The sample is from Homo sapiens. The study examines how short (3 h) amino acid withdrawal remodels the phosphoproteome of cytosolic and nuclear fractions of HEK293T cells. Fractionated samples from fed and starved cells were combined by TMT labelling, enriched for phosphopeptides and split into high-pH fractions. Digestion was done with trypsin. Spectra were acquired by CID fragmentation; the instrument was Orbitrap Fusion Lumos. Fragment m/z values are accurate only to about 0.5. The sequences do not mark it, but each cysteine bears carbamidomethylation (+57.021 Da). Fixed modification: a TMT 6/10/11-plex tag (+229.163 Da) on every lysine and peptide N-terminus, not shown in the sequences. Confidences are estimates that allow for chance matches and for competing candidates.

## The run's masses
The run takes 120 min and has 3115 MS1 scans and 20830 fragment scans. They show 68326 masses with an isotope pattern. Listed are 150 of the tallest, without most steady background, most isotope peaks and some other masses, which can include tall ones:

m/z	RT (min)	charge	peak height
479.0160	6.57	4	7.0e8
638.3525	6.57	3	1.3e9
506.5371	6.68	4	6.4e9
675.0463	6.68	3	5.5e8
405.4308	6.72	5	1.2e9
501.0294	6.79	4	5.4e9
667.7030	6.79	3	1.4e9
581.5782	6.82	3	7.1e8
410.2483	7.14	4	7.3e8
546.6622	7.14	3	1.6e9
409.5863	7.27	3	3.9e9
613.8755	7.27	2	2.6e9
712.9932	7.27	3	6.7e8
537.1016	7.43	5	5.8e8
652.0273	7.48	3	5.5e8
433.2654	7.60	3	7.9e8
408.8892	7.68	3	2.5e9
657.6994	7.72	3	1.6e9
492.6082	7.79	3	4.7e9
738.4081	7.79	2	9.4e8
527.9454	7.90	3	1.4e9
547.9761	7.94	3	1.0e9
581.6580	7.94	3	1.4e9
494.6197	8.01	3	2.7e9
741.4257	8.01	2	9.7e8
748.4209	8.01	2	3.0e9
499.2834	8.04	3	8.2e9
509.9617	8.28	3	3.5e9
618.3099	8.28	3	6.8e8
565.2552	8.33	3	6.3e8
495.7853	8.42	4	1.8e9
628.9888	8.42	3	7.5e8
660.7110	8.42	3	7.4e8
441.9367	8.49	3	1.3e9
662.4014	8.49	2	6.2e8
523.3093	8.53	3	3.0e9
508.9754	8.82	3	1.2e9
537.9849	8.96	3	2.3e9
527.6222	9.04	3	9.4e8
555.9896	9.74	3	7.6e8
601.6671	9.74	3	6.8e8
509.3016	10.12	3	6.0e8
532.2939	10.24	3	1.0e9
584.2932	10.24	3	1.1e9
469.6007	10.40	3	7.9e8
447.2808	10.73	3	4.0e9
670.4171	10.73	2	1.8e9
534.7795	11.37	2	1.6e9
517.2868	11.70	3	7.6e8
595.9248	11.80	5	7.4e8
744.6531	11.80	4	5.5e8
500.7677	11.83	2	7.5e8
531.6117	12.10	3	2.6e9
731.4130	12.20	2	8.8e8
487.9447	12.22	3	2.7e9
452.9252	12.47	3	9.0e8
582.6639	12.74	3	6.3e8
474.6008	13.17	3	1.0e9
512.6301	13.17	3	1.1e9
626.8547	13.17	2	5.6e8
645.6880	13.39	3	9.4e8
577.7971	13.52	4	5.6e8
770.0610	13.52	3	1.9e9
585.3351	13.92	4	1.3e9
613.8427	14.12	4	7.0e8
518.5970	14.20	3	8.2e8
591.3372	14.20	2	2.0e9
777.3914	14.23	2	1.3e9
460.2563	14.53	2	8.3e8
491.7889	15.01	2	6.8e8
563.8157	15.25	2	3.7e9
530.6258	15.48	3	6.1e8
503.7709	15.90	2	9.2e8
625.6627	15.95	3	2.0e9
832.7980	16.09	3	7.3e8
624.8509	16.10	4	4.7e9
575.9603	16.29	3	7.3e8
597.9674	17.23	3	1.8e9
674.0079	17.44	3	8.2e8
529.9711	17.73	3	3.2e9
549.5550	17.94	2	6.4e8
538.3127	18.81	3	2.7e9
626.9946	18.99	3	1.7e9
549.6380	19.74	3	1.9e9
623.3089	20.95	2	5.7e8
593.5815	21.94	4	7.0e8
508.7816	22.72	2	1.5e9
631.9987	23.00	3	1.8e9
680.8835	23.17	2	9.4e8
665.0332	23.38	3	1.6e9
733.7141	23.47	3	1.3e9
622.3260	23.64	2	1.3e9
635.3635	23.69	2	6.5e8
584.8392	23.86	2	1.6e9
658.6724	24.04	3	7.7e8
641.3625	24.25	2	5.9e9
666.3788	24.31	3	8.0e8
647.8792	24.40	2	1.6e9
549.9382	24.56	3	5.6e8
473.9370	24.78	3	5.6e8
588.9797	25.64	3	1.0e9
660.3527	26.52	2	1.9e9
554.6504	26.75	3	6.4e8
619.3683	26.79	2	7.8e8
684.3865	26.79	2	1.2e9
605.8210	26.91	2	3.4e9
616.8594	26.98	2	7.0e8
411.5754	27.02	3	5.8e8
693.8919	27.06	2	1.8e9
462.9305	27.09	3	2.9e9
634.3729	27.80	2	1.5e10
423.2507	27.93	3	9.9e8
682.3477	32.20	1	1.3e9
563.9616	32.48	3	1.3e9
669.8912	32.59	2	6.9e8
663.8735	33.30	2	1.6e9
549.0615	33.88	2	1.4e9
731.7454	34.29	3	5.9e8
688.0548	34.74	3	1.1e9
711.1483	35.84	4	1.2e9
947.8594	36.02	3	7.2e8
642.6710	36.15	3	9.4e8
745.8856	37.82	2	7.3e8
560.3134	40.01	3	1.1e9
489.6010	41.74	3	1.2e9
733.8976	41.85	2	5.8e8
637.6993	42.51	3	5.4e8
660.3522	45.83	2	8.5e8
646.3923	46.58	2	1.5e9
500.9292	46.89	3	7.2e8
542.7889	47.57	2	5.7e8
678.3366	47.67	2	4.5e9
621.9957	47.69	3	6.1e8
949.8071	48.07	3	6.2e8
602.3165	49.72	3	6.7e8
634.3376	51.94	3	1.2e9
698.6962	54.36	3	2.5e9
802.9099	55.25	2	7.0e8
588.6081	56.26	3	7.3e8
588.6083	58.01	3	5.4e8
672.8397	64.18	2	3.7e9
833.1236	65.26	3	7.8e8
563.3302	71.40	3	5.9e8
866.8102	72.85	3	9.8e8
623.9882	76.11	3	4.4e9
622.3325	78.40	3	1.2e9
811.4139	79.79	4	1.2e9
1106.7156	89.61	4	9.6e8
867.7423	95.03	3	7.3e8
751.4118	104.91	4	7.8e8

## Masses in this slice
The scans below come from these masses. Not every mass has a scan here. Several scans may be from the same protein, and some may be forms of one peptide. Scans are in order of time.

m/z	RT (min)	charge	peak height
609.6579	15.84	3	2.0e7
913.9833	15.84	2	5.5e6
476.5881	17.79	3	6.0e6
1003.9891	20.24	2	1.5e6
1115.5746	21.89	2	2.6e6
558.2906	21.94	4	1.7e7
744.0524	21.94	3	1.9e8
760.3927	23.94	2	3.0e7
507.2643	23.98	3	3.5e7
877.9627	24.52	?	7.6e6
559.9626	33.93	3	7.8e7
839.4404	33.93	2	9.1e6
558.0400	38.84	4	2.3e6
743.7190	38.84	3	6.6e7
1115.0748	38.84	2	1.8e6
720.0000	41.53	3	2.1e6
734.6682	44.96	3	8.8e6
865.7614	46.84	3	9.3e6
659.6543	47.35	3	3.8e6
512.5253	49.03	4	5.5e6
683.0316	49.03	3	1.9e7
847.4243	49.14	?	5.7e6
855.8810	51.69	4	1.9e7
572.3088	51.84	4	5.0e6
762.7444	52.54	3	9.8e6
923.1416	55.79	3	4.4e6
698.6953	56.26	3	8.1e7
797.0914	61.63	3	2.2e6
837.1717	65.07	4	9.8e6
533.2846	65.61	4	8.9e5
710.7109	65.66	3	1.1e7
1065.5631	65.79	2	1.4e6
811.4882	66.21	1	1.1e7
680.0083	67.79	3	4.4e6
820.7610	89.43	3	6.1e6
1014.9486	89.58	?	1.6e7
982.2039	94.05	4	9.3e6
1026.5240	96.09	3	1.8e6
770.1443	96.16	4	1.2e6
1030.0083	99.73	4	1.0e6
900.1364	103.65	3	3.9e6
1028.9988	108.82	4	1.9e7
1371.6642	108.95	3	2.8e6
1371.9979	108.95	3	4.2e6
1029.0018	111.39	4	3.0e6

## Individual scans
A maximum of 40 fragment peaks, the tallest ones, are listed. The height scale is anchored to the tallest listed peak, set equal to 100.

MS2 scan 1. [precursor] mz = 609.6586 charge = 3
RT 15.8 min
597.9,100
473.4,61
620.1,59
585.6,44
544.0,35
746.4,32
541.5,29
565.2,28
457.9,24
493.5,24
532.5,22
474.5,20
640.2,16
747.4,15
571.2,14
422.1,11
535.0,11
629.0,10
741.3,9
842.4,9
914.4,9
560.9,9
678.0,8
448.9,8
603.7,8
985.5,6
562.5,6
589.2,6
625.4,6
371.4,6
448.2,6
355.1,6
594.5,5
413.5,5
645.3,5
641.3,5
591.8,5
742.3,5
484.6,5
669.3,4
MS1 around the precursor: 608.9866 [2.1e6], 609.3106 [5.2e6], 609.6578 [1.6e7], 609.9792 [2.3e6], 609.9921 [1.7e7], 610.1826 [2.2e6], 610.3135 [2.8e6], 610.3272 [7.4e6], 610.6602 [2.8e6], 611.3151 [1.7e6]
Leading candidate: AATTATPAATTS(+79.97)PK
Confidence: 98%
Runners-up: -
From: Ras-responsive element-binding protein 1 (RREB1, Q92766)
Marked peaks:
422.1: b7++ or y5++
448.9: b8-H2O++
457.9: b8++
473.4: y2
474.5: y2 isotope
493.5: b9++
535.0: b10-H2O++
541.5: y8++
544.0: b10++
585.6: b11-H2O++
591.8: y9++
594.5: b11++
603.7: precursor-H2O+++
629.0: b12-H3PO4++ or y11-H3PO4++
640.2: y3
641.3: y3 isotope
645.3: b5
741.3: y4
742.3: y4 isotope
746.4: b6
747.4: b6 isotope
842.4: y5
914.4: b8
985.5: b9

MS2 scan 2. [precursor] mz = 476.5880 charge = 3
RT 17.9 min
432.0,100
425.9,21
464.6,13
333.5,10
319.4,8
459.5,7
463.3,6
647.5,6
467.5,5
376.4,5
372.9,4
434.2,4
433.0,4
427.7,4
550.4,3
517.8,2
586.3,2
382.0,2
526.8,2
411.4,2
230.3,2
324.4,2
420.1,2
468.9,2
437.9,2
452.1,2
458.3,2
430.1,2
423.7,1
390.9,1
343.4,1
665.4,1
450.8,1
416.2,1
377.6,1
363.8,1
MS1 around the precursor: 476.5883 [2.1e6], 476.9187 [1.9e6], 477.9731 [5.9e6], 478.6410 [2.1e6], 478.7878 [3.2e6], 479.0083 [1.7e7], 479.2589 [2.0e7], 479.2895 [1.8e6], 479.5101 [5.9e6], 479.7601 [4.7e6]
Leading candidate: SLSS(+79.97)PPSSK
Confidence: 65%
Runners-up: SLS(+79.97)SPPSSK 25%
Positional isomers that this scan does not fully resolve.
From: Nuclear factor 1 B-type (NFIB, O00712)
Marked peaks for the leading candidate:
372.9: y5++
376.4: y1
377.6: y1 isotope
463.3: y2
517.8: b8-H2O++
550.4: y3
586.3: b4-H3PO4
647.5: y4

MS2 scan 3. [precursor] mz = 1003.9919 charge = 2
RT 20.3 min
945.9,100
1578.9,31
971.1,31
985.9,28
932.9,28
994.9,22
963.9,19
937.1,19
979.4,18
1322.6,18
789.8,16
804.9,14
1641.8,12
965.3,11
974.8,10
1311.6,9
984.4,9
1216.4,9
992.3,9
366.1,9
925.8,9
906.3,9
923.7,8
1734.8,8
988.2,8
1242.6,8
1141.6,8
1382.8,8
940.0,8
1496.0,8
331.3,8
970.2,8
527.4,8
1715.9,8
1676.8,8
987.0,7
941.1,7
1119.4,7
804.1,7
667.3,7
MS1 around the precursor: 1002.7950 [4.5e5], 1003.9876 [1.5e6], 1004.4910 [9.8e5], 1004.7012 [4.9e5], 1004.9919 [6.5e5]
Leading candidate: TPVAS(+79.97)THSISSAATPDR
Confidence: 70%
Runners-up: TPVASTHS(+79.97)ISSAATPDR 10%; TPVASTHSISSAAT(+79.97)PDR 10%
Positional isomers that this scan does not fully resolve.
From: MAP/microtubule affinity-regulating kinase 3 (MARK3, P27448)
Marked peaks for the leading candidate:
331.3: b1
527.4: b3
667.3: b5-H3PO4
994.9: precursor-H2O++
1141.6: y11
1242.6: y12
1311.6: y13-H3PO4
1382.8: y14-H3PO4
1578.9: y16-H3PO4
1676.8: y16
1734.8: b16-H3PO4

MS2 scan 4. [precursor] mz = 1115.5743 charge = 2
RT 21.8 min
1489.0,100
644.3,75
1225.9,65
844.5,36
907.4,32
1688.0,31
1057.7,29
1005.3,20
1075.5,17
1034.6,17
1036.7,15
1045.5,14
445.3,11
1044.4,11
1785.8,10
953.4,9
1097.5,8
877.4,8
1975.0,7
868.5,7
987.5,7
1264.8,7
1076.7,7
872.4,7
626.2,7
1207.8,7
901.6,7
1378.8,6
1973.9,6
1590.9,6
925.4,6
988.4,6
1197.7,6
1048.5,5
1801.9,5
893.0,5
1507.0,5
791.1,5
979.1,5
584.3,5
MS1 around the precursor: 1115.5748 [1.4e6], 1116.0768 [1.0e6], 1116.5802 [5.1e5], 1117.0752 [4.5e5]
Leading candidate: TNPPTQKPPS(+79.97)PPMSGR
Confidence: 85%
Runners-up: -
From: Isoform 3 of Abl interactor 1 (ABI1, Q8IZP0-3) (or a close relative)
Marked peaks:
445.3: b2
626.2: y6-H2O
644.3: y6
844.5: y14-H3PO4++
868.5: b6
901.6: y15-H3PO4++
907.4: y9-H3PO4 or b13-H3PO4++
987.5: y9-H2O
1005.3: y9
1197.7: a7
1207.8: b7-H2O
1225.9: b7
1264.8: y10-H3PO4
1489.0: b10-H3PO4
1590.9: y13-H3PO4
1688.0: y14-H3PO4
1785.8: y14
1801.9: y15-H3PO4

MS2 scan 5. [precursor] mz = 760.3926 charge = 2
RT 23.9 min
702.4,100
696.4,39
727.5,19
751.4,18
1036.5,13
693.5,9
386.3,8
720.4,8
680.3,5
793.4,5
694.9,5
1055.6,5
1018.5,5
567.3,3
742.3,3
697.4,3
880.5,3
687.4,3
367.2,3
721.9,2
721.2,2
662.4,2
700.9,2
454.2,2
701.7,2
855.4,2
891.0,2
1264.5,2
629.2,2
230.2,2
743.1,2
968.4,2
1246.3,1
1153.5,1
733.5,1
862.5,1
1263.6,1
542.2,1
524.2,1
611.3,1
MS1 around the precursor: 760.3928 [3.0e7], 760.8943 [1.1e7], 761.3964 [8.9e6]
Leading candidate: HSLLLSSS(+79.97)PNR
Confidence: 80%
Runners-up: HSLLLSS(+79.97)SPNR 15%
Positional isomers that this scan does not fully resolve.
From: Isoform 3 of PABIR family member 2 (PABIR2, Q7Z309-3) (or a close relative)
Marked peaks for the leading candidate:
367.2: b1
386.3: y3
454.2: b2
542.2: y5-H3PO4
567.3: b3
629.2: y6-H3PO4
662.4: b4-H2O
680.3: b4
727.5: y6
742.3: y7-H3PO4
743.1: y7-H3PO4 isotope
751.4: precursor-H2O++
793.4: b5
855.4: y8-H3PO4
862.5: b6-H2O
880.5: b6
1036.5: b8-H3PO4
1055.6: y10-H3PO4

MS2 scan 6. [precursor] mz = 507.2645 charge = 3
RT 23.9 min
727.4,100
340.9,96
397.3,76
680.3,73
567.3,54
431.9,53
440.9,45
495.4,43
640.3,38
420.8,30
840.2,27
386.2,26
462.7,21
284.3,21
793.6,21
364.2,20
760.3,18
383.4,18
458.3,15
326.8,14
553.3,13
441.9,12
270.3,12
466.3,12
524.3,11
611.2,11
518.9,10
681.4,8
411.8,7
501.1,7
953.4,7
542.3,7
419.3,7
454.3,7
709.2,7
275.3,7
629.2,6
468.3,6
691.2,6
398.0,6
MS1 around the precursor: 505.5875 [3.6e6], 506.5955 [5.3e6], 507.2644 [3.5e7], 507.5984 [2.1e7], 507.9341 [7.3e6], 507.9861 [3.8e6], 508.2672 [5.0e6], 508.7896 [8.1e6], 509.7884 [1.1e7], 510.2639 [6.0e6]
Leading candidate: HSLLLSSS(+79.97)PNR
Confidence: 95%
Runners-up: HSLLLSS(+79.97)SPNR 5%
Positional isomers that this scan does not fully resolve.
From: Isoform 3 of PABIR family member 2 (PABIR2, Q7Z309-3) (or a close relative)
Marked peaks for the leading candidate:
284.3: b3++
340.9: b4++
364.2: y6++
386.2: y3
397.3: b5++
411.8: y7-H2O++
420.8: y7++
431.9: b6-H2O++
440.9: b6++
454.3: b2
468.3: y8-H2O++
518.9: b8-H3PO4++
542.3: y5-H3PO4
553.3: y4
567.3: b3 or b9-H3PO4++
629.2: y6-H3PO4
640.3: y5
680.3: b4
681.4: b4 isotope
727.4: y6
793.6: b5
840.2: y7
953.4: y8

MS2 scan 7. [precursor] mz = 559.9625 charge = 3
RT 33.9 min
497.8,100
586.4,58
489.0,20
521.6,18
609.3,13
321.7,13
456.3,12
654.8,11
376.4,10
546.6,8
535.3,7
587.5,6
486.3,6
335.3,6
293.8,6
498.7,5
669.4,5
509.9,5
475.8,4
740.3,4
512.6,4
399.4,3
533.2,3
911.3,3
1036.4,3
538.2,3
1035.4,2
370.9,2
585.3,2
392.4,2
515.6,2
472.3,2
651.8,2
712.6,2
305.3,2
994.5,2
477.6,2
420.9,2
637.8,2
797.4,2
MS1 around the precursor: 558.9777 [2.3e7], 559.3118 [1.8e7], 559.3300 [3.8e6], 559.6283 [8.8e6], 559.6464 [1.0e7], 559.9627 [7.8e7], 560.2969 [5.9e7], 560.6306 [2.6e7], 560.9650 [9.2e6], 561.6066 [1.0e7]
Leading candidate: LEHMGNT(+79.97)PLK
Confidence: 99%
Runners-up: -
From: Zinc finger protein 711 (ZNF711, Q9Y462)
Marked peaks:
293.8: y3++
335.3: y4-H3PO4++
370.9: b4++
376.4: y1
392.4: y5-H3PO4++
399.4: b5++
456.3: b6++
486.3: y7-H3PO4++
489.0: y2
497.8: b7-H3PO4++
535.3: y7++
586.4: y3
587.5: y3 isotope
609.3: b3
651.8: b9++
669.4: y4-H3PO4
740.3: b4
797.4: b5
911.3: b6
994.5: b7-H3PO4

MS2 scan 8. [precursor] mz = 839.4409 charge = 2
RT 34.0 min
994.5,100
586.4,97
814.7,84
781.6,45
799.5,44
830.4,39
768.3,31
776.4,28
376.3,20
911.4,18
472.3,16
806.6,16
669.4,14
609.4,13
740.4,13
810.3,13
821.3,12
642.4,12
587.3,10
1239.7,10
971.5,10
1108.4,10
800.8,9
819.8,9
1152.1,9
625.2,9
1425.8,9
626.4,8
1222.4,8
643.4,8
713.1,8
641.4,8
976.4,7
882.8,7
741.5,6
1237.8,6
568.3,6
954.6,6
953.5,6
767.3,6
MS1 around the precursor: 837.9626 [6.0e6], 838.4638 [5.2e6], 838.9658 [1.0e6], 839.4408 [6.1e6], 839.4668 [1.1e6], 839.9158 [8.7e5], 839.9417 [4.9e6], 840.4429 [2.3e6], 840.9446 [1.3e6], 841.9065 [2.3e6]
Same neutral mass as scan 7, in a different charge state and at about the same time. Recurring here: that scan's b3, b4, b6, y1 and y3.
Leading candidate: LEHMGNT(+79.97)PLK
Confidence: 99%
Runners-up: -
From: Zinc finger protein 711 (ZNF711, Q9Y462)
Marked peaks:
376.3: y1
472.3: b2
568.3: y3-H2O
586.4: y3
587.3: y3 isotope
609.4: b3
669.4: y4-H3PO4
740.4: b4
741.5: b4 isotope
767.3: y4
830.4: precursor-H2O++
911.4: b6
971.5: y7-H3PO4
994.5: b7-H3PO4
1237.8: y9-H3PO4

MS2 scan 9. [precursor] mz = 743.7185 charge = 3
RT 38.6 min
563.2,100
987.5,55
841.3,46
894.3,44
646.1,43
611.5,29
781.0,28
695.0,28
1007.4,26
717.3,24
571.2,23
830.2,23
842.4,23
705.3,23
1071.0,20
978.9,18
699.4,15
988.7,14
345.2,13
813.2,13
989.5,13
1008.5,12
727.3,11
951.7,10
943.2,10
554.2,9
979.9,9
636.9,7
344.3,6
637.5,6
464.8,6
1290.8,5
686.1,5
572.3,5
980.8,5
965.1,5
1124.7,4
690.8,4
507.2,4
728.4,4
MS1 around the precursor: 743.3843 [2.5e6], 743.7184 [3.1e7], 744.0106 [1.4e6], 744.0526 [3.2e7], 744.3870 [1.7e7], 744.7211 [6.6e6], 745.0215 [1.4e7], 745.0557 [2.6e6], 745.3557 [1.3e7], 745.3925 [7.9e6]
Leading candidate: NYGYNPS(+79.97)PVKPEGLR
Confidence: 99%
Runners-up: -
From: Histone-lysine N-methyltransferase SETDB1 (SETDB1, Q15047)
Marked peaks:
344.3: b1
345.2: y3
464.8: y6++
507.2: b2
563.2: y8++
571.2: y5
572.3: y5 isotope
637.5: y9-H2O++
646.1: y9++ or y10-H3PO4++
695.0: y10++
699.4: a4
727.3: b4
728.4: b4 isotope
781.0: b10-H3PO4++
813.2: y13-H3PO4++ or a5
830.2: b10++
841.3: b5
842.4: b5 isotope
894.3: b12-H3PO4++ or y14-H3PO4++
943.2: b12++
978.9: b14-H3PO4++
1007.4: b7-H3PO4
1008.5: b7-H3PO4 isotope
1124.7: y8
1290.8: y10-H3PO4

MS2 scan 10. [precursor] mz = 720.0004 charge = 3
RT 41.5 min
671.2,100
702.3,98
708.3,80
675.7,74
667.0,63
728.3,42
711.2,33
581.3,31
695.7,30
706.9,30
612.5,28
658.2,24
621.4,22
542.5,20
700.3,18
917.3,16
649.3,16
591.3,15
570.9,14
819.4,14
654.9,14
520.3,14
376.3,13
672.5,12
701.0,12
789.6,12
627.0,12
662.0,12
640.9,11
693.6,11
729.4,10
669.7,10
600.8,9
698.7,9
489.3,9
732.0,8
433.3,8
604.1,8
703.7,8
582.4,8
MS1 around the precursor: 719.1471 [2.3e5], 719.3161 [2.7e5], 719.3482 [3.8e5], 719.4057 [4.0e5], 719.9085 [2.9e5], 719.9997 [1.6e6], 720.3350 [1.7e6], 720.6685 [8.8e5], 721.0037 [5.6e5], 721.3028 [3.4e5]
Leading candidate: VHDFPSGNGTGGS(+79.97)FSLNR
Confidence: 50%
Runners-up: VHDFPSGNGTGGSFS(+79.97)LNR 35%
Positional isomers that this scan does not fully resolve.
From: E3 ubiquitin-protein ligase TRIP12 (TRIP12, Q14669)
Marked peaks for the leading candidate:
489.3: y4 or y10-H3PO4++
542.5: b8++
570.9: b9++
581.3: b3
582.4: b3 isotope
621.4: b10++
640.9: b11-H2O++
667.0: y13++ or y14-H3PO4++
728.3: b4
729.4: b4 isotope
789.6: y15++
819.4: y8-H3PO4
917.3: y8

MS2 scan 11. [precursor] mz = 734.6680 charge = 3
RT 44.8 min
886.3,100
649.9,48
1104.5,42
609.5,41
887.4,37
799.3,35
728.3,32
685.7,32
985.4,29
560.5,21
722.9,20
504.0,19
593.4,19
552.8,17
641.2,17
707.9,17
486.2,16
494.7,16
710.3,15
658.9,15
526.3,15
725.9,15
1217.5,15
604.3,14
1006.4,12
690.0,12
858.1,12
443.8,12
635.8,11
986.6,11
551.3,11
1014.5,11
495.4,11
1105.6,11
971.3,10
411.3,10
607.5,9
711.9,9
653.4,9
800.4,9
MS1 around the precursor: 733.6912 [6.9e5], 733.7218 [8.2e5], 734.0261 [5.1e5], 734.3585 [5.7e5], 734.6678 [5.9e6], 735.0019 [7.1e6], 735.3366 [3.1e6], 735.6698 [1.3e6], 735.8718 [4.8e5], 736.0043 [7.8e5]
Leading candidate: SSSMS(+79.97)SIDLVSASDDVHR
Confidence: 25%
Runners-up: SSS(+79.97)MSSIDLVSASDDVHR 25%; S(+79.97)SSMSSIDLVSASDDVHR 20%; SS(+79.97)SMSSIDLVSASDDVHR 20%
Positional isomers that this scan does not fully resolve.
From: Ceramide transfer protein (CERT1, Q9Y5P4)
Marked peaks for the leading candidate:
411.3: y3
443.8: y8++
526.3: y4
552.8: b8++
560.5: b9-H3PO4++
604.3: b4-H2O
607.5: y11++
609.5: b9++
641.2: y5
649.9: b10-H2O++
653.4: b11-H3PO4++
658.9: b10++
710.3: y6-H2O
728.3: y6
799.3: y7
800.4: y7 isotope
886.3: y8
887.4: y8 isotope
971.3: b7-H2O
985.4: y9
1006.4: b8-H3PO4
1014.5: b17++
1104.5: b8
1105.6: b8 isotope
1217.5: b9

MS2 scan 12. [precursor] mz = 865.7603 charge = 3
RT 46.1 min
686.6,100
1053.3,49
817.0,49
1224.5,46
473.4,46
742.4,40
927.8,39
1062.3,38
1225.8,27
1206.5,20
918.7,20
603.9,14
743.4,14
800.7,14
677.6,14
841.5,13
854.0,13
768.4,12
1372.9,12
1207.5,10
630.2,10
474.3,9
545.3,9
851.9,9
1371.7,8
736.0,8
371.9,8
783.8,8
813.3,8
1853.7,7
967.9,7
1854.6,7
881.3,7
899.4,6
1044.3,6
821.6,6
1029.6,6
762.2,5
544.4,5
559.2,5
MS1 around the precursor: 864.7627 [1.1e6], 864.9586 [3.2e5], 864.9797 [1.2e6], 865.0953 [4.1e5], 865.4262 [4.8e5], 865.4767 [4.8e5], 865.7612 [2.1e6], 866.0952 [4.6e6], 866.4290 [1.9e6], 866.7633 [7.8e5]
Leading candidate: SPS(+79.97)PASTSTVPNMTDAPTAPK
Confidence: 45%
Runners-up: S(+79.97)PSPASTSTVPNMTDAPTAPK 20%; SPSPAS(+79.97)TSTVPNMTDAPTAPK 10%; SPSPASTS(+79.97)TVPNMTDAPTAPK 5%
Positional isomers that this scan does not fully resolve.
From: Little elongation complex subunit 2 (ICE2, Q659A1)
Marked peaks for the leading candidate:
371.9: y5++
473.4: y2
474.3: y2 isotope
544.4: y3
603.9: b10-H2O++
677.6: y11-H2O++ or y11-NH3++
686.6: y11++
736.0: y12++
742.4: y5
743.4: y5 isotope
783.8: b13++
813.3: y6
918.7: b16-H2O++
927.8: b16++
1029.6: y8
1053.3: b19-H2O++
1062.3: b19++
1206.5: b10-H2O
1207.5: b10-H2O isotope
1224.5: b10
1371.7: y11
1853.7: b16
1854.6: b16 isotope

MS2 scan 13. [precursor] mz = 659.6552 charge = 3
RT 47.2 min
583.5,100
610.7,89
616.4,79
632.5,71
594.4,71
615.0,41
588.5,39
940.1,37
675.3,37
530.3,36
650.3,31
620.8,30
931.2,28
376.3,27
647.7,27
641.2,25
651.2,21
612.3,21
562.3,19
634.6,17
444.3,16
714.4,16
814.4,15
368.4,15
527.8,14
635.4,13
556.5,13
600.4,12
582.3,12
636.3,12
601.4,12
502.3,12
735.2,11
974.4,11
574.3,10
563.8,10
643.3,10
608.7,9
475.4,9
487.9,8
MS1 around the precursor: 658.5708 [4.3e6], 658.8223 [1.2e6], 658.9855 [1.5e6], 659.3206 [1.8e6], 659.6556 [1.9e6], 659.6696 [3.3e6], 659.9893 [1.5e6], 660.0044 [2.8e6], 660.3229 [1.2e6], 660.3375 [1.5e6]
Leading candidate: QPPVYCTS(+79.97)PDFK
Confidence: 80%
Runners-up: QPPVYCT(+79.97)SPDFK 10%
Positional isomers that this scan does not fully resolve.
From: Histone-lysine N-methyltransferase ASH1L (ASH1L, Q9NR48)
Marked peaks for the leading candidate:
368.4: y4++
376.3: y1
487.9: b6++
502.3: y6++
582.3: y7++
615.0: y8-H3PO4++
735.2: y4
814.4: b5
974.4: b6

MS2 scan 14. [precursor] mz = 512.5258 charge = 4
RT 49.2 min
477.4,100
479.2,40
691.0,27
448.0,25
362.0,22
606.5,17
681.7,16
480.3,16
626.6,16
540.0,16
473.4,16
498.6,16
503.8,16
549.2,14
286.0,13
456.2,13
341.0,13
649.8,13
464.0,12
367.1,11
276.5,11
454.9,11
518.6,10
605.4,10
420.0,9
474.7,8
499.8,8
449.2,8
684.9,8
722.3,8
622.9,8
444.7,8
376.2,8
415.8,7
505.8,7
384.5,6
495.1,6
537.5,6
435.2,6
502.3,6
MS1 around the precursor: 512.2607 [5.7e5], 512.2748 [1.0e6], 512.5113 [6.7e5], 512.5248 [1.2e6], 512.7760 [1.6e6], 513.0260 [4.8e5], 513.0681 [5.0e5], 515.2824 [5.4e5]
Leading candidate: HLAESESLLTS(+79.97)PPK
Confidence: 90%
Runners-up: HLAESESLLT(+79.97)SPPK 10%
Positional isomers that this scan does not fully resolve.
From: E3 ubiquitin-protein ligase TRIP12 (TRIP12, Q14669)
Marked peaks for the leading candidate:
367.1: b1
376.2: y1
384.5: b5++
456.2: y2-NH3
473.4: y2
605.4: b9++

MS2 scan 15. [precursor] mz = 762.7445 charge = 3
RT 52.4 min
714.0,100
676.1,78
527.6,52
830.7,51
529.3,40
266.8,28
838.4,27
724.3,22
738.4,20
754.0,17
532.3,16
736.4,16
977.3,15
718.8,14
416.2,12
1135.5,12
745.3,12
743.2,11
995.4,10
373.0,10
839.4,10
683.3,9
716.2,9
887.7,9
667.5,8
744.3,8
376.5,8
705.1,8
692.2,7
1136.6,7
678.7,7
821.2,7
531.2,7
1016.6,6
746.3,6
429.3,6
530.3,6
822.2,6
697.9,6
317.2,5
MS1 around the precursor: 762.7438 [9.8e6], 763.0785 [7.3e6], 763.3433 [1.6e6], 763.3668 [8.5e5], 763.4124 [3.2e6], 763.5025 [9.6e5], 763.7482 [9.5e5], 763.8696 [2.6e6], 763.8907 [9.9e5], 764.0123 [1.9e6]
Leading candidate: SVLPPDGNGS(+79.97)PVLPDKR
Confidence: 99%
Runners-up: -
From: ADP-ribosylation factor-like protein 6-interacting protein 6 (ARL6IP6, Q8N6S5)
Marked peaks:
266.8: y2++
317.2: b1
373.0: y4++
416.2: b2
429.3: y5++
527.6: y7++
529.3: b3
530.3: b3 isotope
532.3: y2
676.1: y11-H3PO4++
830.7: y13++
838.4: b6
839.4: b6 isotope
1135.5: b10-H3PO4
1136.6: b10-H3PO4 isotope

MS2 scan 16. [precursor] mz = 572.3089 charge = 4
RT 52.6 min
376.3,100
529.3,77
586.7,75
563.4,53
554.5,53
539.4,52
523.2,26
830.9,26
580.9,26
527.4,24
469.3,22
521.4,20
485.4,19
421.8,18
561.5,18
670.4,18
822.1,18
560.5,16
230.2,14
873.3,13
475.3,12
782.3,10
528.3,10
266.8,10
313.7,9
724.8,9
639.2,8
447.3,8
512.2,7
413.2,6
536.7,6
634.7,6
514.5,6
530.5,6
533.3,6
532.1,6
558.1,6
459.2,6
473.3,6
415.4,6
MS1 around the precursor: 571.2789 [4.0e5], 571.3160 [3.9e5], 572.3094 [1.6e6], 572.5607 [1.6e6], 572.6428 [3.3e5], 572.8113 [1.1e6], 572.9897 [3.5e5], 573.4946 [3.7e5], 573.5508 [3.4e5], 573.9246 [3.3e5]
The same neutral mass as scan 15, in a different charge state and at about the same time. Shared peaks include scan 15's b3, y2++, y7++ and y13++.
Leading candidate: SVLPPDGNGS(+79.97)PVLPDKR
Confidence: 95%
Runners-up: -
From: ADP-ribosylation factor-like protein 6-interacting protein 6 (ARL6IP6, Q8N6S5)
Marked peaks:
266.8: y2++
514.5: y2-H2O
527.4: y7++
529.3: b3
554.5: y13+++
586.7: y14+++
639.2: y9++
724.8: y11++
782.3: y12++ or y13-H3PO4++
822.1: y13-H2O++
830.9: y13++

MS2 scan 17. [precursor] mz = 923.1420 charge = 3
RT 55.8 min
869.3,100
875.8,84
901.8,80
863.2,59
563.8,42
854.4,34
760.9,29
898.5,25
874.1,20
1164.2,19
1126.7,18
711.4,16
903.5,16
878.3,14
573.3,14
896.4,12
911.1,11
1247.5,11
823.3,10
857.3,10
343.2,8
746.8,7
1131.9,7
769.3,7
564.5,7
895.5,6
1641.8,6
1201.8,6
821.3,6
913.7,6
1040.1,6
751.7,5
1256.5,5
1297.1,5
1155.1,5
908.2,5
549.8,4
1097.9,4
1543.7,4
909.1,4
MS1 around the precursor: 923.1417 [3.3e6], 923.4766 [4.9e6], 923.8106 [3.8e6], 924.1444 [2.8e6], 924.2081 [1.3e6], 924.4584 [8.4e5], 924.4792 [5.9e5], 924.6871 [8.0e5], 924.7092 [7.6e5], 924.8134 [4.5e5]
Leading candidate: TLEPVKPPTVPNDYM(+15.99)TS(+79.97)PAR
Confidence: 80%
Runners-up: TLEPVKPPTVPNDYM(+15.99)T(+79.97)SPAR 5%
Positional isomers that this scan does not fully resolve.
From: Isoform 3 of Abl interactor 1 (ABI1, Q8IZP0-3) (or a close relative)
Marked peaks for the leading candidate:
343.2: y3
563.8: b6++
573.3: b3
711.4: b9++
760.9: b10++
821.3: y14++
823.3: y7-H3PO4
1097.9: y17++
1126.7: b6
1164.2: b17-H3PO4++
1247.5: y10
1297.1: b19++
1543.7: y14-H3PO4
1641.8: y14

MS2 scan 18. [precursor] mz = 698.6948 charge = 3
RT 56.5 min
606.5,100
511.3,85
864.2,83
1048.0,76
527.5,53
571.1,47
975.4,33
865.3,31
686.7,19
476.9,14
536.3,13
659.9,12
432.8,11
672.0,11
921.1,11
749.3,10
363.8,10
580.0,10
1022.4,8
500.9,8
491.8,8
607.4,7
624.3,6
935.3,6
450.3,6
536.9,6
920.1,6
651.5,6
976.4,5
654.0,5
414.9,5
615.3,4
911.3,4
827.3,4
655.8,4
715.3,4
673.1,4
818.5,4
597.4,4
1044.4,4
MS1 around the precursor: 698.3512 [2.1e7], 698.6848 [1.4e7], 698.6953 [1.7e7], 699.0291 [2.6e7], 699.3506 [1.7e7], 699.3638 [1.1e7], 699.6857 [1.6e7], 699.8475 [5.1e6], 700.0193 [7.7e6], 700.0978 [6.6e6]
Leading candidate: unknown

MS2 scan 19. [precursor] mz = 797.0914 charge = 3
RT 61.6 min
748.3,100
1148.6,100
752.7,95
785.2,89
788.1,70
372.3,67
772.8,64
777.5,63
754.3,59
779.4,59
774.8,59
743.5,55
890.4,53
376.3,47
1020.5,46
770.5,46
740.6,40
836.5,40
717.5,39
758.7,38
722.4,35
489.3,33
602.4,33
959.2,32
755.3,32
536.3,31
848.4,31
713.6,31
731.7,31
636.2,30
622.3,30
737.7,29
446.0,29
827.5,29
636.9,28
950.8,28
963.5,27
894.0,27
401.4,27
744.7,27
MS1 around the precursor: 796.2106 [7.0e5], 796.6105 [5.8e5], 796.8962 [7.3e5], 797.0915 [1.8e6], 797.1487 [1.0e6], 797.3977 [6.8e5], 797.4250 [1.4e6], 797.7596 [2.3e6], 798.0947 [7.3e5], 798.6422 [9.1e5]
Leading candidate: KSS(+79.97)PQSTDTAMDLLK
Confidence: 75%
Runners-up: KS(+79.97)SPQSTDTAMDLLK 10%; KSSPQS(+79.97)TDTAMDLLK 10%
Positional isomers that this scan does not fully resolve.
From: HMG domain-containing protein 4 (HMGXB4, Q9UGU5)
Marked peaks for the leading candidate:
372.3: b3-H3PO4++
376.3: y1
489.3: y2
602.4: y3
717.5: y4
722.4: b10-H3PO4++
774.8: y12++
788.1: b11-H3PO4++
848.4: y5
950.8: b13++
1020.5: y7

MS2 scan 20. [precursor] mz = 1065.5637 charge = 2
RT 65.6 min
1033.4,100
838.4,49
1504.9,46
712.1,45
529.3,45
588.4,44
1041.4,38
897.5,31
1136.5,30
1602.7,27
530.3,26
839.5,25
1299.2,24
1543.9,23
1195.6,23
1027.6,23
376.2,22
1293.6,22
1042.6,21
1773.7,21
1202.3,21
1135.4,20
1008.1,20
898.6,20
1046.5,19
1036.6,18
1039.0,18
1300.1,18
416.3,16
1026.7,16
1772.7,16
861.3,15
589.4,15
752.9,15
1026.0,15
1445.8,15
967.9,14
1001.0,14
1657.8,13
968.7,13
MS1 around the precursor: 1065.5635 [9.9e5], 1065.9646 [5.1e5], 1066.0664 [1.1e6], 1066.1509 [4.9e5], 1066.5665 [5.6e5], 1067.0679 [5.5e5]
Relative to scan 15, the neutral mass is about 156.10 Da lighter. The peaks in common include that scan's b2, b3 and b6. Moved by the same mass, divided by the ion's charge: that scan's y2 to 376.2 (y1 here), y13++ to 752.9 (y12++ here).
Leading candidate: SVLPPDGNGS(+79.97)PVLPDK
Confidence: 90%
Runners-up: -
From: ADP-ribosylation factor-like protein 6-interacting protein 6 (ARL6IP6, Q8N6S5)
Marked peaks:
376.2: y1
416.3: b2
529.3: b3
588.4: y3
589.4: y3 isotope
752.9: y12++
838.4: b6
839.5: b6 isotope
897.5: y6
898.6: y6 isotope
1046.5: y7-H2O
1504.9: y12

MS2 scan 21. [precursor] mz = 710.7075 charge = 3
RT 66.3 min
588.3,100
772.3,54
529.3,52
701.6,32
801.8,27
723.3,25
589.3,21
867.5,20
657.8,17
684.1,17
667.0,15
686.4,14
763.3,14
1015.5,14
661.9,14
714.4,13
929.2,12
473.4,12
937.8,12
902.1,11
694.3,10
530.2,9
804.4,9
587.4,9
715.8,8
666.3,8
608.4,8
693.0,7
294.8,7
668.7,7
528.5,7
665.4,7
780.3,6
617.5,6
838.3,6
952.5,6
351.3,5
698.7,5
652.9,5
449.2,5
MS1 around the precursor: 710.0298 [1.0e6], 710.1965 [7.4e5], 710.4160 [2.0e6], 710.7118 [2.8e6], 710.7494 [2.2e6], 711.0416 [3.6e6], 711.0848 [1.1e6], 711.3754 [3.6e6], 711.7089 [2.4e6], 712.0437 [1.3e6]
The same neutral mass as scan 20, at another charge. Recurring here: that scan's b3, b6 and y3.
Leading candidate: SVLPPDGNGS(+79.97)PVLPDK
Confidence: 90%
Runners-up: -
From: ADP-ribosylation factor-like protein 6-interacting protein 6 (ARL6IP6, Q8N6S5)
Marked peaks:
294.8: y3++
351.3: y4++
449.2: y6++
473.4: y2-H2O
529.3: b3
530.2: b3 isotope
588.3: y3
589.3: y3 isotope
666.3: b12-H3PO4++ or b11++
701.6: y4
715.8: b12++
723.3: b5
772.3: b13++
801.8: y13++
838.3: b6
867.5: a7

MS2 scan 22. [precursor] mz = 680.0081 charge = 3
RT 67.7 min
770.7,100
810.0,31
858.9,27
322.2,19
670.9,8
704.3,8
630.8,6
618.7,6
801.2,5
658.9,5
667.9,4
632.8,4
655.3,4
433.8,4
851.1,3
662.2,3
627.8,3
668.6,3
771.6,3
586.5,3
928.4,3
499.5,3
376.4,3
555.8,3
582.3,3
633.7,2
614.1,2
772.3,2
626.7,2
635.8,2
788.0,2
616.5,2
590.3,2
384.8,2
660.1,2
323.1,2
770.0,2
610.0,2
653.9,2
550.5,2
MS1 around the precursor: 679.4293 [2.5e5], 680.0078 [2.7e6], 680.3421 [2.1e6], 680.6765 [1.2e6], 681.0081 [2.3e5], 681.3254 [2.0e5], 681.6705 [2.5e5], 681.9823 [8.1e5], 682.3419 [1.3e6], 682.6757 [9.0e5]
Leading candidate: RLT(+79.97)ADMISHPLGDFR
Confidence: 95%
Runners-up: -
From: Cdc42 effector protein 1 (CDC42EP1, Q00587)
Marked peaks:
322.2: y2
384.8: b5-H3PO4++
550.5: b8-H3PO4++
555.8: b7++
582.3: b3-H3PO4
618.7: b9-H3PO4++
670.9: y12-H2O++
704.3: y6
770.7: y13++
810.0: b13-H3PO4++
858.9: b13++
928.4: y8

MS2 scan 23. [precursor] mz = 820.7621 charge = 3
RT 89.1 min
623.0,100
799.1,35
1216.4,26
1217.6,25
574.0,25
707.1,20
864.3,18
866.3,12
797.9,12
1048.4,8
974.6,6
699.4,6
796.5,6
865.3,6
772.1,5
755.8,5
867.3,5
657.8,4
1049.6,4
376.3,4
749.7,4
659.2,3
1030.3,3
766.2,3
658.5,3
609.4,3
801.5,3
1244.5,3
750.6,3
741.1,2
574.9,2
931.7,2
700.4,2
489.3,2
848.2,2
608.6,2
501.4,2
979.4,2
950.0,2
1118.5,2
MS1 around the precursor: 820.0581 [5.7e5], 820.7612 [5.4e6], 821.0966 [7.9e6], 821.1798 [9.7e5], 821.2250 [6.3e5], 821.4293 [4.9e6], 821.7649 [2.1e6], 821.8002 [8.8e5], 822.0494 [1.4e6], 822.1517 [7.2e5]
Leading candidate: MAS(+79.97)PPAPSPAPPAIS(+79.97)PIIK
Confidence: 99%
Runners-up: -
From: Cdc42 effector protein 1 (CDC42EP1, Q00587)
Marked peaks:
376.3: y1
489.3: y2
574.0: y9-H3PO4++
609.4: y10-H3PO4++
623.0: y9++
699.4: y4
700.4: y4 isotope
707.1: y11++
797.9: b14++
799.1: y13++
864.3: b6
865.3: b6 isotope
866.3: y5
867.3: y5 isotope
931.7: y16++
979.4: y6
1030.3: b8-H2O
1048.4: b8
1118.5: b10-H3PO4
1216.4: b10
1217.6: b10 isotope
1244.5: y9

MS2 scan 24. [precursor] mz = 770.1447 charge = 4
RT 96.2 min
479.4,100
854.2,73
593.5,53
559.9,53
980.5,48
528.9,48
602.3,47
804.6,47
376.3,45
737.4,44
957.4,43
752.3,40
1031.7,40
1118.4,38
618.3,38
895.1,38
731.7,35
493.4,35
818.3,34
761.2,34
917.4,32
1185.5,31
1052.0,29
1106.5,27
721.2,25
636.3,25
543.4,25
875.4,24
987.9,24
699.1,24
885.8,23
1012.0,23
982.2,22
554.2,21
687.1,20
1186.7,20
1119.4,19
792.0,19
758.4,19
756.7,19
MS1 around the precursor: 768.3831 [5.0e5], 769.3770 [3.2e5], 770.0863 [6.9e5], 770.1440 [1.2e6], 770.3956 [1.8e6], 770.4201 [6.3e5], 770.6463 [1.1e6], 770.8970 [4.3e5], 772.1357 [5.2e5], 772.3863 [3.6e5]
Leading candidate: SVSADEVNSPLS(+79.97)PLTWQPLENQK
Confidence: 90%
Runners-up: -
From: Leucine-rich repeat and calponin homology domain-containing protein 2 (LRCH2, Q5VUJ6)
Marked peaks:
376.3: y1
479.4: y6++
543.4: y7++
618.3: y3
636.3: y8++
687.1: y9++
699.1: b12-H3PO4++
792.0: y11++
804.6: b14-H3PO4++
818.3: b6
875.4: y12++
917.4: b7
957.4: y6
980.5: y14++
987.9: b16-H2O++
1012.0: b17-H3PO4++
1052.0: b17-H2O++
1118.4: b9
1119.4: b9 isotope

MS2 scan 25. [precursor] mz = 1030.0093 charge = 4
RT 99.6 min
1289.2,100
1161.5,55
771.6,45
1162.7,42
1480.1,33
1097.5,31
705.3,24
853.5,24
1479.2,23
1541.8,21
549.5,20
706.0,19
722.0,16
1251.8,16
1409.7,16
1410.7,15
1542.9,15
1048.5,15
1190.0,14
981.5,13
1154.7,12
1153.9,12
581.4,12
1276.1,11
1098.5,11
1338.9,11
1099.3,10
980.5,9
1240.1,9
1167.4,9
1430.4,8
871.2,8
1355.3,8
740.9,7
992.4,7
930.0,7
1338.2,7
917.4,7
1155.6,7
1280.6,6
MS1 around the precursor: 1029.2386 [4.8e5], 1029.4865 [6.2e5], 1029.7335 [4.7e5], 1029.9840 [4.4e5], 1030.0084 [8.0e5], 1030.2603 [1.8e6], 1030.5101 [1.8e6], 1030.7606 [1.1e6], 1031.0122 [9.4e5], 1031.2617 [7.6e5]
Leading candidate: ENSGSSSIGIPIAVPTPS(+79.97)PPTIGPAAPGSAPGSQYGTMTR
Confidence: 55%
Runners-up: ENSGSSSIGIPIAVPT(+79.97)PSPPTIGPAAPGSAPGSQYGTMTR 25%
Positional isomers that this scan does not fully resolve.
From: Isoform 3 of Abl interactor 1 (ABI1, Q8IZP0-3)
Marked peaks for the leading candidate:
549.5: y10++
581.4: b10++
705.3: y14++
722.0: b13++
740.9: y15++
771.6: b14++
853.5: y18++
1048.5: b9
1097.5: y10
1098.5: y10 isotope
1161.5: b10
1190.0: y24++
1240.1: y25++
1280.6: y26-NH3++
1338.2: y27++
1409.7: y14
1410.7: y14 isotope
1430.4: y29++
1541.8: b14
1542.9: b14 isotope

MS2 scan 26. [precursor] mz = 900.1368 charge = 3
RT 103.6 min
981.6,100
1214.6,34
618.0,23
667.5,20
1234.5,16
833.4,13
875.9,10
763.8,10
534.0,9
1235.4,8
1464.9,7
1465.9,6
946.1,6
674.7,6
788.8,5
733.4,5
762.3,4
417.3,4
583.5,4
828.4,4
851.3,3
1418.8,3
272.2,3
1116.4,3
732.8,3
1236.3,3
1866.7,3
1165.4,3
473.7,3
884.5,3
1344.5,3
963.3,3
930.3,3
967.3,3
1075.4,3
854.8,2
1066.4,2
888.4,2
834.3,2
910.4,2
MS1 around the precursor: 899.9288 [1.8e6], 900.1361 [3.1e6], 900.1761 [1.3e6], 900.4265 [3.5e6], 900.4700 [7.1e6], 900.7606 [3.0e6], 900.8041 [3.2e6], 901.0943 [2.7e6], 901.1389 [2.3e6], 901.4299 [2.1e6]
Leading candidate: LIGEPDLVVSVIPNNS(+79.97)NENIPR
Confidence: 90%
Runners-up: -
From: RecQ-mediated genome instability protein 1 (RMI1, Q9H9A7)
Marked peaks:
272.2: y2
534.0: b8++
583.5: b9++
618.0: y10++
667.5: b11-H2O++
930.3: b16-H3PO4++
1214.6: b20++
1234.5: y10
1235.4: y10 isotope
1464.9: b12
1465.9: b12 isotope

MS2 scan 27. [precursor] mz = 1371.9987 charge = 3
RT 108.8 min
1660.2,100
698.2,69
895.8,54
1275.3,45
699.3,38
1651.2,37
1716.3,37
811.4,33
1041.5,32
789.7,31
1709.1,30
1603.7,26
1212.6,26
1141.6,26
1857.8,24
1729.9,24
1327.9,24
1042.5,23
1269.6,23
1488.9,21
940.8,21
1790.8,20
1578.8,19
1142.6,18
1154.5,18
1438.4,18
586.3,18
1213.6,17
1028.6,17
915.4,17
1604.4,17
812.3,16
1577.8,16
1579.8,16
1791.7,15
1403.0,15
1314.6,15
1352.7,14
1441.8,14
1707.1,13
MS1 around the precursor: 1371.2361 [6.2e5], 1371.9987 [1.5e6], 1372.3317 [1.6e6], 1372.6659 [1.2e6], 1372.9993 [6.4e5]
Leading candidate: LQDISELLATGAGLSES(+79.97)EAEPDGDHNITELPQAVAGR isolated at M+1
Confidence: 30%
Runners-up: LQDISELLATGAGLS(+79.97)ESEAEPDGDHNITELPQAVAGR isolated at M+1 30%; LQDISELLAT(+79.97)GAGLSESEAEPDGDHN(+0.98)ITELPQAVAGR 15%; LQDISELLAT(+79.97)GAGLSESEAEPDGDHNITELPQAVAGR isolated at M+1 10%
From: Suppressor of SWI4 1 homolog (PPAN, Q9NQ55)
Marked peaks for the leading candidate:
586.3: b3
698.2: y7
789.7: y15++
811.4: y8
812.3: y8 isotope
895.8: y17++
915.4: b6
1028.6: b7
1041.5: y10
1042.5: y10 isotope
1141.6: b8
1142.6: b8 isotope
1154.5: y11
1212.6: b9
1213.6: b9 isotope
1352.7: b11-H2O
1441.8: b12
1577.8: y15

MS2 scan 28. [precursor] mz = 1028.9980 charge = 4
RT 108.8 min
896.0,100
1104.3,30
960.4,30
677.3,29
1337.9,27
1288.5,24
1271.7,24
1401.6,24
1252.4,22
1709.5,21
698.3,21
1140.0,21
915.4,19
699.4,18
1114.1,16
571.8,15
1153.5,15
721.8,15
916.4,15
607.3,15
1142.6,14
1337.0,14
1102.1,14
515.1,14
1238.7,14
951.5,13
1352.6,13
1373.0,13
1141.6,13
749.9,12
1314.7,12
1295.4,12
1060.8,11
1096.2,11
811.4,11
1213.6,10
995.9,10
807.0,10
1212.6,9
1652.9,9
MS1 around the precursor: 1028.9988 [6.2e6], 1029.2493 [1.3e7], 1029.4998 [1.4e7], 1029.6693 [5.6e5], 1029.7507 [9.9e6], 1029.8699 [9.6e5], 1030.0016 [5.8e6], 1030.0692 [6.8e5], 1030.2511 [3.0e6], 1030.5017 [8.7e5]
Leading candidate: LQDISELLATGAGLSESEAEPDGDHNIT(+79.97)ELPQAVAGR
Confidence: 20%
Runners-up: LQDISELLATGAGLSES(+79.97)EAEPDGDHNITELPQAVAGR 20%; LQDISELLATGAGLS(+79.97)ESEAEPDGDHNITELPQAVAGR 15%
Positional isomers that this scan does not fully resolve.
From: Suppressor of SWI4 1 homolog (PPAN, Q9NQ55), if the peptide is right
Marked peaks for the leading candidate:
698.3: y7
811.4: y8
915.4: b6
1141.6: b8
1212.6: b9
1314.7: b24++
1337.0: y25++
1352.6: b11-H2O

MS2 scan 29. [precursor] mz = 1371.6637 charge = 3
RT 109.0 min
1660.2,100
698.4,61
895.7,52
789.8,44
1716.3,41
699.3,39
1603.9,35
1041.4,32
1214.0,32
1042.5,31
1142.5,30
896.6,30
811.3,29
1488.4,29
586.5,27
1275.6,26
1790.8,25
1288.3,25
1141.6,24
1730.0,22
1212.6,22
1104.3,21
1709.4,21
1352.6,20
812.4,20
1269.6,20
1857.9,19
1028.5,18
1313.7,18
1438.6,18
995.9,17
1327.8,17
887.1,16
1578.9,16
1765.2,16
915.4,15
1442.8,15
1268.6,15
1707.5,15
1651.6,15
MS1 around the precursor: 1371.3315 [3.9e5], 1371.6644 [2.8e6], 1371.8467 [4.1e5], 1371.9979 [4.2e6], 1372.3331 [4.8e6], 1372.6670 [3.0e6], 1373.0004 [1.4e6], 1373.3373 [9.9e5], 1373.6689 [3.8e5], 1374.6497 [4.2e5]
Leading candidate: LQDISELLATGAGLS(+79.97)ESEAEPDGDHNITELPQAVAGR
Confidence: 40%
Runners-up: LQDISELLATGAGLSES(+79.97)EAEPDGDHNITELPQAVAGR 35%; LQDISELLAT(+79.97)GAGLSESEAEPDGDHNITELPQAVAGR 15%
Positional isomers that this scan does not fully resolve.
From: Suppressor of SWI4 1 homolog (PPAN, Q9NQ55)
Marked peaks for the leading candidate:
698.4: y7
789.8: y15++
811.3: y8
895.7: y17++
915.4: b6
995.9: y19++
1028.5: b7
1041.4: y10
1141.6: b8
1212.6: b9
1268.6: y12
1313.7: b10
1651.6: b29++

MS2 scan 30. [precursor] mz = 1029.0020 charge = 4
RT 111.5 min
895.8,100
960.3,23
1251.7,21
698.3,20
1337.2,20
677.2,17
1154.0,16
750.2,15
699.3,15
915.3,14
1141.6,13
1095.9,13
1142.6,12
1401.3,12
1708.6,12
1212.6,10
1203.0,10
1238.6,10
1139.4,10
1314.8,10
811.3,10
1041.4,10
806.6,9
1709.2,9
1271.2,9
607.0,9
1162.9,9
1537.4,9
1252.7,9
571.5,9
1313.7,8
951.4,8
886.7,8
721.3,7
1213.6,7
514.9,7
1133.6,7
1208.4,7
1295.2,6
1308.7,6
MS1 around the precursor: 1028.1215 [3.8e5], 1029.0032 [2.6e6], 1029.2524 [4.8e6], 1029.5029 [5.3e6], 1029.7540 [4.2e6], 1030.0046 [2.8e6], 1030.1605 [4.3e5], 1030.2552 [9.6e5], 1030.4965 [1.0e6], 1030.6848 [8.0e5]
Leading candidate: LQDISELLATGAGLSES(+79.97)EAEPDGDHNITELPQAVAGR
Confidence: 50%
Runners-up: LQDISELLATGAGLS(+79.97)ESEAEPDGDHNITELPQAVAGR 35%
Positional isomers that this scan does not fully resolve.
From: Suppressor of SWI4 1 homolog (PPAN, Q9NQ55)
Marked peaks for the leading candidate:
514.9: b7++
571.5: b8++
607.0: b9++
698.3: y7
721.3: b12++
806.6: b14++
811.3: y8
895.8: y17++
915.3: b6 or y26+++
951.4: y18-NH3++ or y18-H2O++
960.3: y18++
1041.4: y10
1141.6: b8
1162.9: b20++
1208.4: y22++
1212.6: b9
1213.6: b9 isotope
1251.7: y23++
1313.7: b10
1708.6: b30++

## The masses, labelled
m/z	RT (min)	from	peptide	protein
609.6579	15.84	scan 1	AATTATPAATTS(+79.97)PK	RREB1
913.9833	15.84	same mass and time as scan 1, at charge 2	AATTATPAATTS(+79.97)PK	RREB1
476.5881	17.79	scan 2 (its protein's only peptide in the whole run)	SLSS(+79.97)PPSSK (site uncertain)	NFIB (rests on one peptide)
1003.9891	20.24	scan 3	TPVAS(+79.97)THSISSAATPDR (site uncertain)	MARK3
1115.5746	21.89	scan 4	TNPPTQKPPS(+79.97)PPMSGR	ABI1 (or a close relative)
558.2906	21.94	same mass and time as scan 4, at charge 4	TNPPTQKPPS(+79.97)PPMSGR	ABI1 (or a close relative)
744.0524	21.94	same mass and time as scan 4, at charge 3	TNPPTQKPPS(+79.97)PPMSGR	ABI1 (or a close relative)
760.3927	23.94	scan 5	HSLLLSSS(+79.97)PNR (site uncertain)	PABIR2 (or a close relative)
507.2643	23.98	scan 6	HSLLLSSS(+79.97)PNR (site uncertain)	PABIR2 (or a close relative)
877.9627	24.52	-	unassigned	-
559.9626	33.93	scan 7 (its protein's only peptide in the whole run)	LEHMGNT(+79.97)PLK	ZNF711 (rests on one peptide)
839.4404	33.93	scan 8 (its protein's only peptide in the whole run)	LEHMGNT(+79.97)PLK	ZNF711 (rests on one peptide)
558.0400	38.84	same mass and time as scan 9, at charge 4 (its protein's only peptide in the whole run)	NYGYNPS(+79.97)PVKPEGLR	SETDB1 (rests on one peptide)
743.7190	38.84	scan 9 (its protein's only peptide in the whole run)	NYGYNPS(+79.97)PVKPEGLR	SETDB1 (rests on one peptide)
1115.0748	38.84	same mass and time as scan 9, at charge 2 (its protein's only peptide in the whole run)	NYGYNPS(+79.97)PVKPEGLR	SETDB1 (rests on one peptide)
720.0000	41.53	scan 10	VHDFPSGNGTGGS(+79.97)FSLNR (site uncertain)	TRIP12
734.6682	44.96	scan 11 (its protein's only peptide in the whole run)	SSSMS(+79.97)SIDLVSASDDVHR (site uncertain)	CERT1 (rests on one peptide)
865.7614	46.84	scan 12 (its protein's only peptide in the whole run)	SPS(+79.97)PASTSTVPNMTDAPTAPK (site uncertain)	ICE2 (rests on one peptide)
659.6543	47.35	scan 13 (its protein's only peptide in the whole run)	QPPVYCTS(+79.97)PDFK (site uncertain)	ASH1L (rests on one peptide)
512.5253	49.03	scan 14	HLAESESLLTS(+79.97)PPK (site uncertain)	TRIP12
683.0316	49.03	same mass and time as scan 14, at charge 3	HLAESESLLTS(+79.97)PPK (site uncertain)	TRIP12
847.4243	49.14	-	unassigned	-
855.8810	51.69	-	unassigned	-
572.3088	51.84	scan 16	SVLPPDGNGS(+79.97)PVLPDKR	ARL6IP6
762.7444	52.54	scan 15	SVLPPDGNGS(+79.97)PVLPDKR	ARL6IP6
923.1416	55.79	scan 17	TLEPVKPPTVPNDYM(+15.99)TS(+79.97)PAR (site uncertain)	ABI1 (or a close relative)
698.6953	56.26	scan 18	unassigned	-
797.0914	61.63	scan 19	KSS(+79.97)PQSTDTAMDLLK (site uncertain)	HMGXB4
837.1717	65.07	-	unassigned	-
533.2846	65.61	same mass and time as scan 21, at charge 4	SVLPPDGNGS(+79.97)PVLPDK	ARL6IP6
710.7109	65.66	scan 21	SVLPPDGNGS(+79.97)PVLPDK	ARL6IP6
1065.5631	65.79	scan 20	SVLPPDGNGS(+79.97)PVLPDK	ARL6IP6
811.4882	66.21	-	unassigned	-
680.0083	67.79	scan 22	RLT(+79.97)ADMISHPLGDFR	CDC42EP1
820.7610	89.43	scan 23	MAS(+79.97)PPAPSPAPPAIS(+79.97)PIIK	CDC42EP1
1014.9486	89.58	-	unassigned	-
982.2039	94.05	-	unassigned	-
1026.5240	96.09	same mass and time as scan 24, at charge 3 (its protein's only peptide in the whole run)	SVSADEVNSPLS(+79.97)PLTWQPLENQK	LRCH2 (rests on one peptide)
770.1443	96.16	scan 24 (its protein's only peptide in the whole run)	SVSADEVNSPLS(+79.97)PLTWQPLENQK	LRCH2 (rests on one peptide)
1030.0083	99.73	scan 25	ENSGSSSIGIPIAVPTPS(+79.97)PPTIGPAAPGSAPGSQYGTMTR (site uncertain)	ABI1
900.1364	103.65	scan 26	LIGEPDLVVSVIPNNS(+79.97)NENIPR	RMI1
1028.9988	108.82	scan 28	LQDISELLATGAGLSESEAEPDGDHNIT(+79.97)ELPQAVAGR (only a guess)	PPAN, if the peptide is right
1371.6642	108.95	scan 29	LQDISELLATGAGLS(+79.97)ESEAEPDGDHNITELPQAVAGR (site uncertain)	PPAN
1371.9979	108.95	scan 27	LQDISELLATGAGLSES(+79.97)EAEPDGDHNITELPQAVAGR isolated at M+1 (modification uncertain)	PPAN
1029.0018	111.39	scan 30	LQDISELLATGAGLSES(+79.97)EAEPDGDHNITELPQAVAGR (site uncertain)	PPAN

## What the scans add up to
- Scans 4, 17 and 25: 3 peptides of Isoform 3 of Abl interactor 1 (ABI1, Q8IZP0-3). These scans cover residues 174-189, 200-219 and 250-289 of its 452 residues. 2 of the peptides could also come from a close relative.
- Scans 10 and 14: 2 peptides of E3 ubiquitin-protein ligase TRIP12 (TRIP12, Q14669). These scans cover residues 932-945 and 1236-1253 of its 1992 residues.
- Scans 15, 16, 20 and 21: 2 peptides of ADP-ribosylation factor-like protein 6-interacting protein 6 (ARL6IP6, Q8N6S5). These scans cover residues 71-87 of its 226 residues.
- Scans 22 and 23: 2 peptides of Cdc42 effector protein 1 (CDC42EP1, Q00587). These scans cover residues 32-46 and 99-117 of its 391 residues.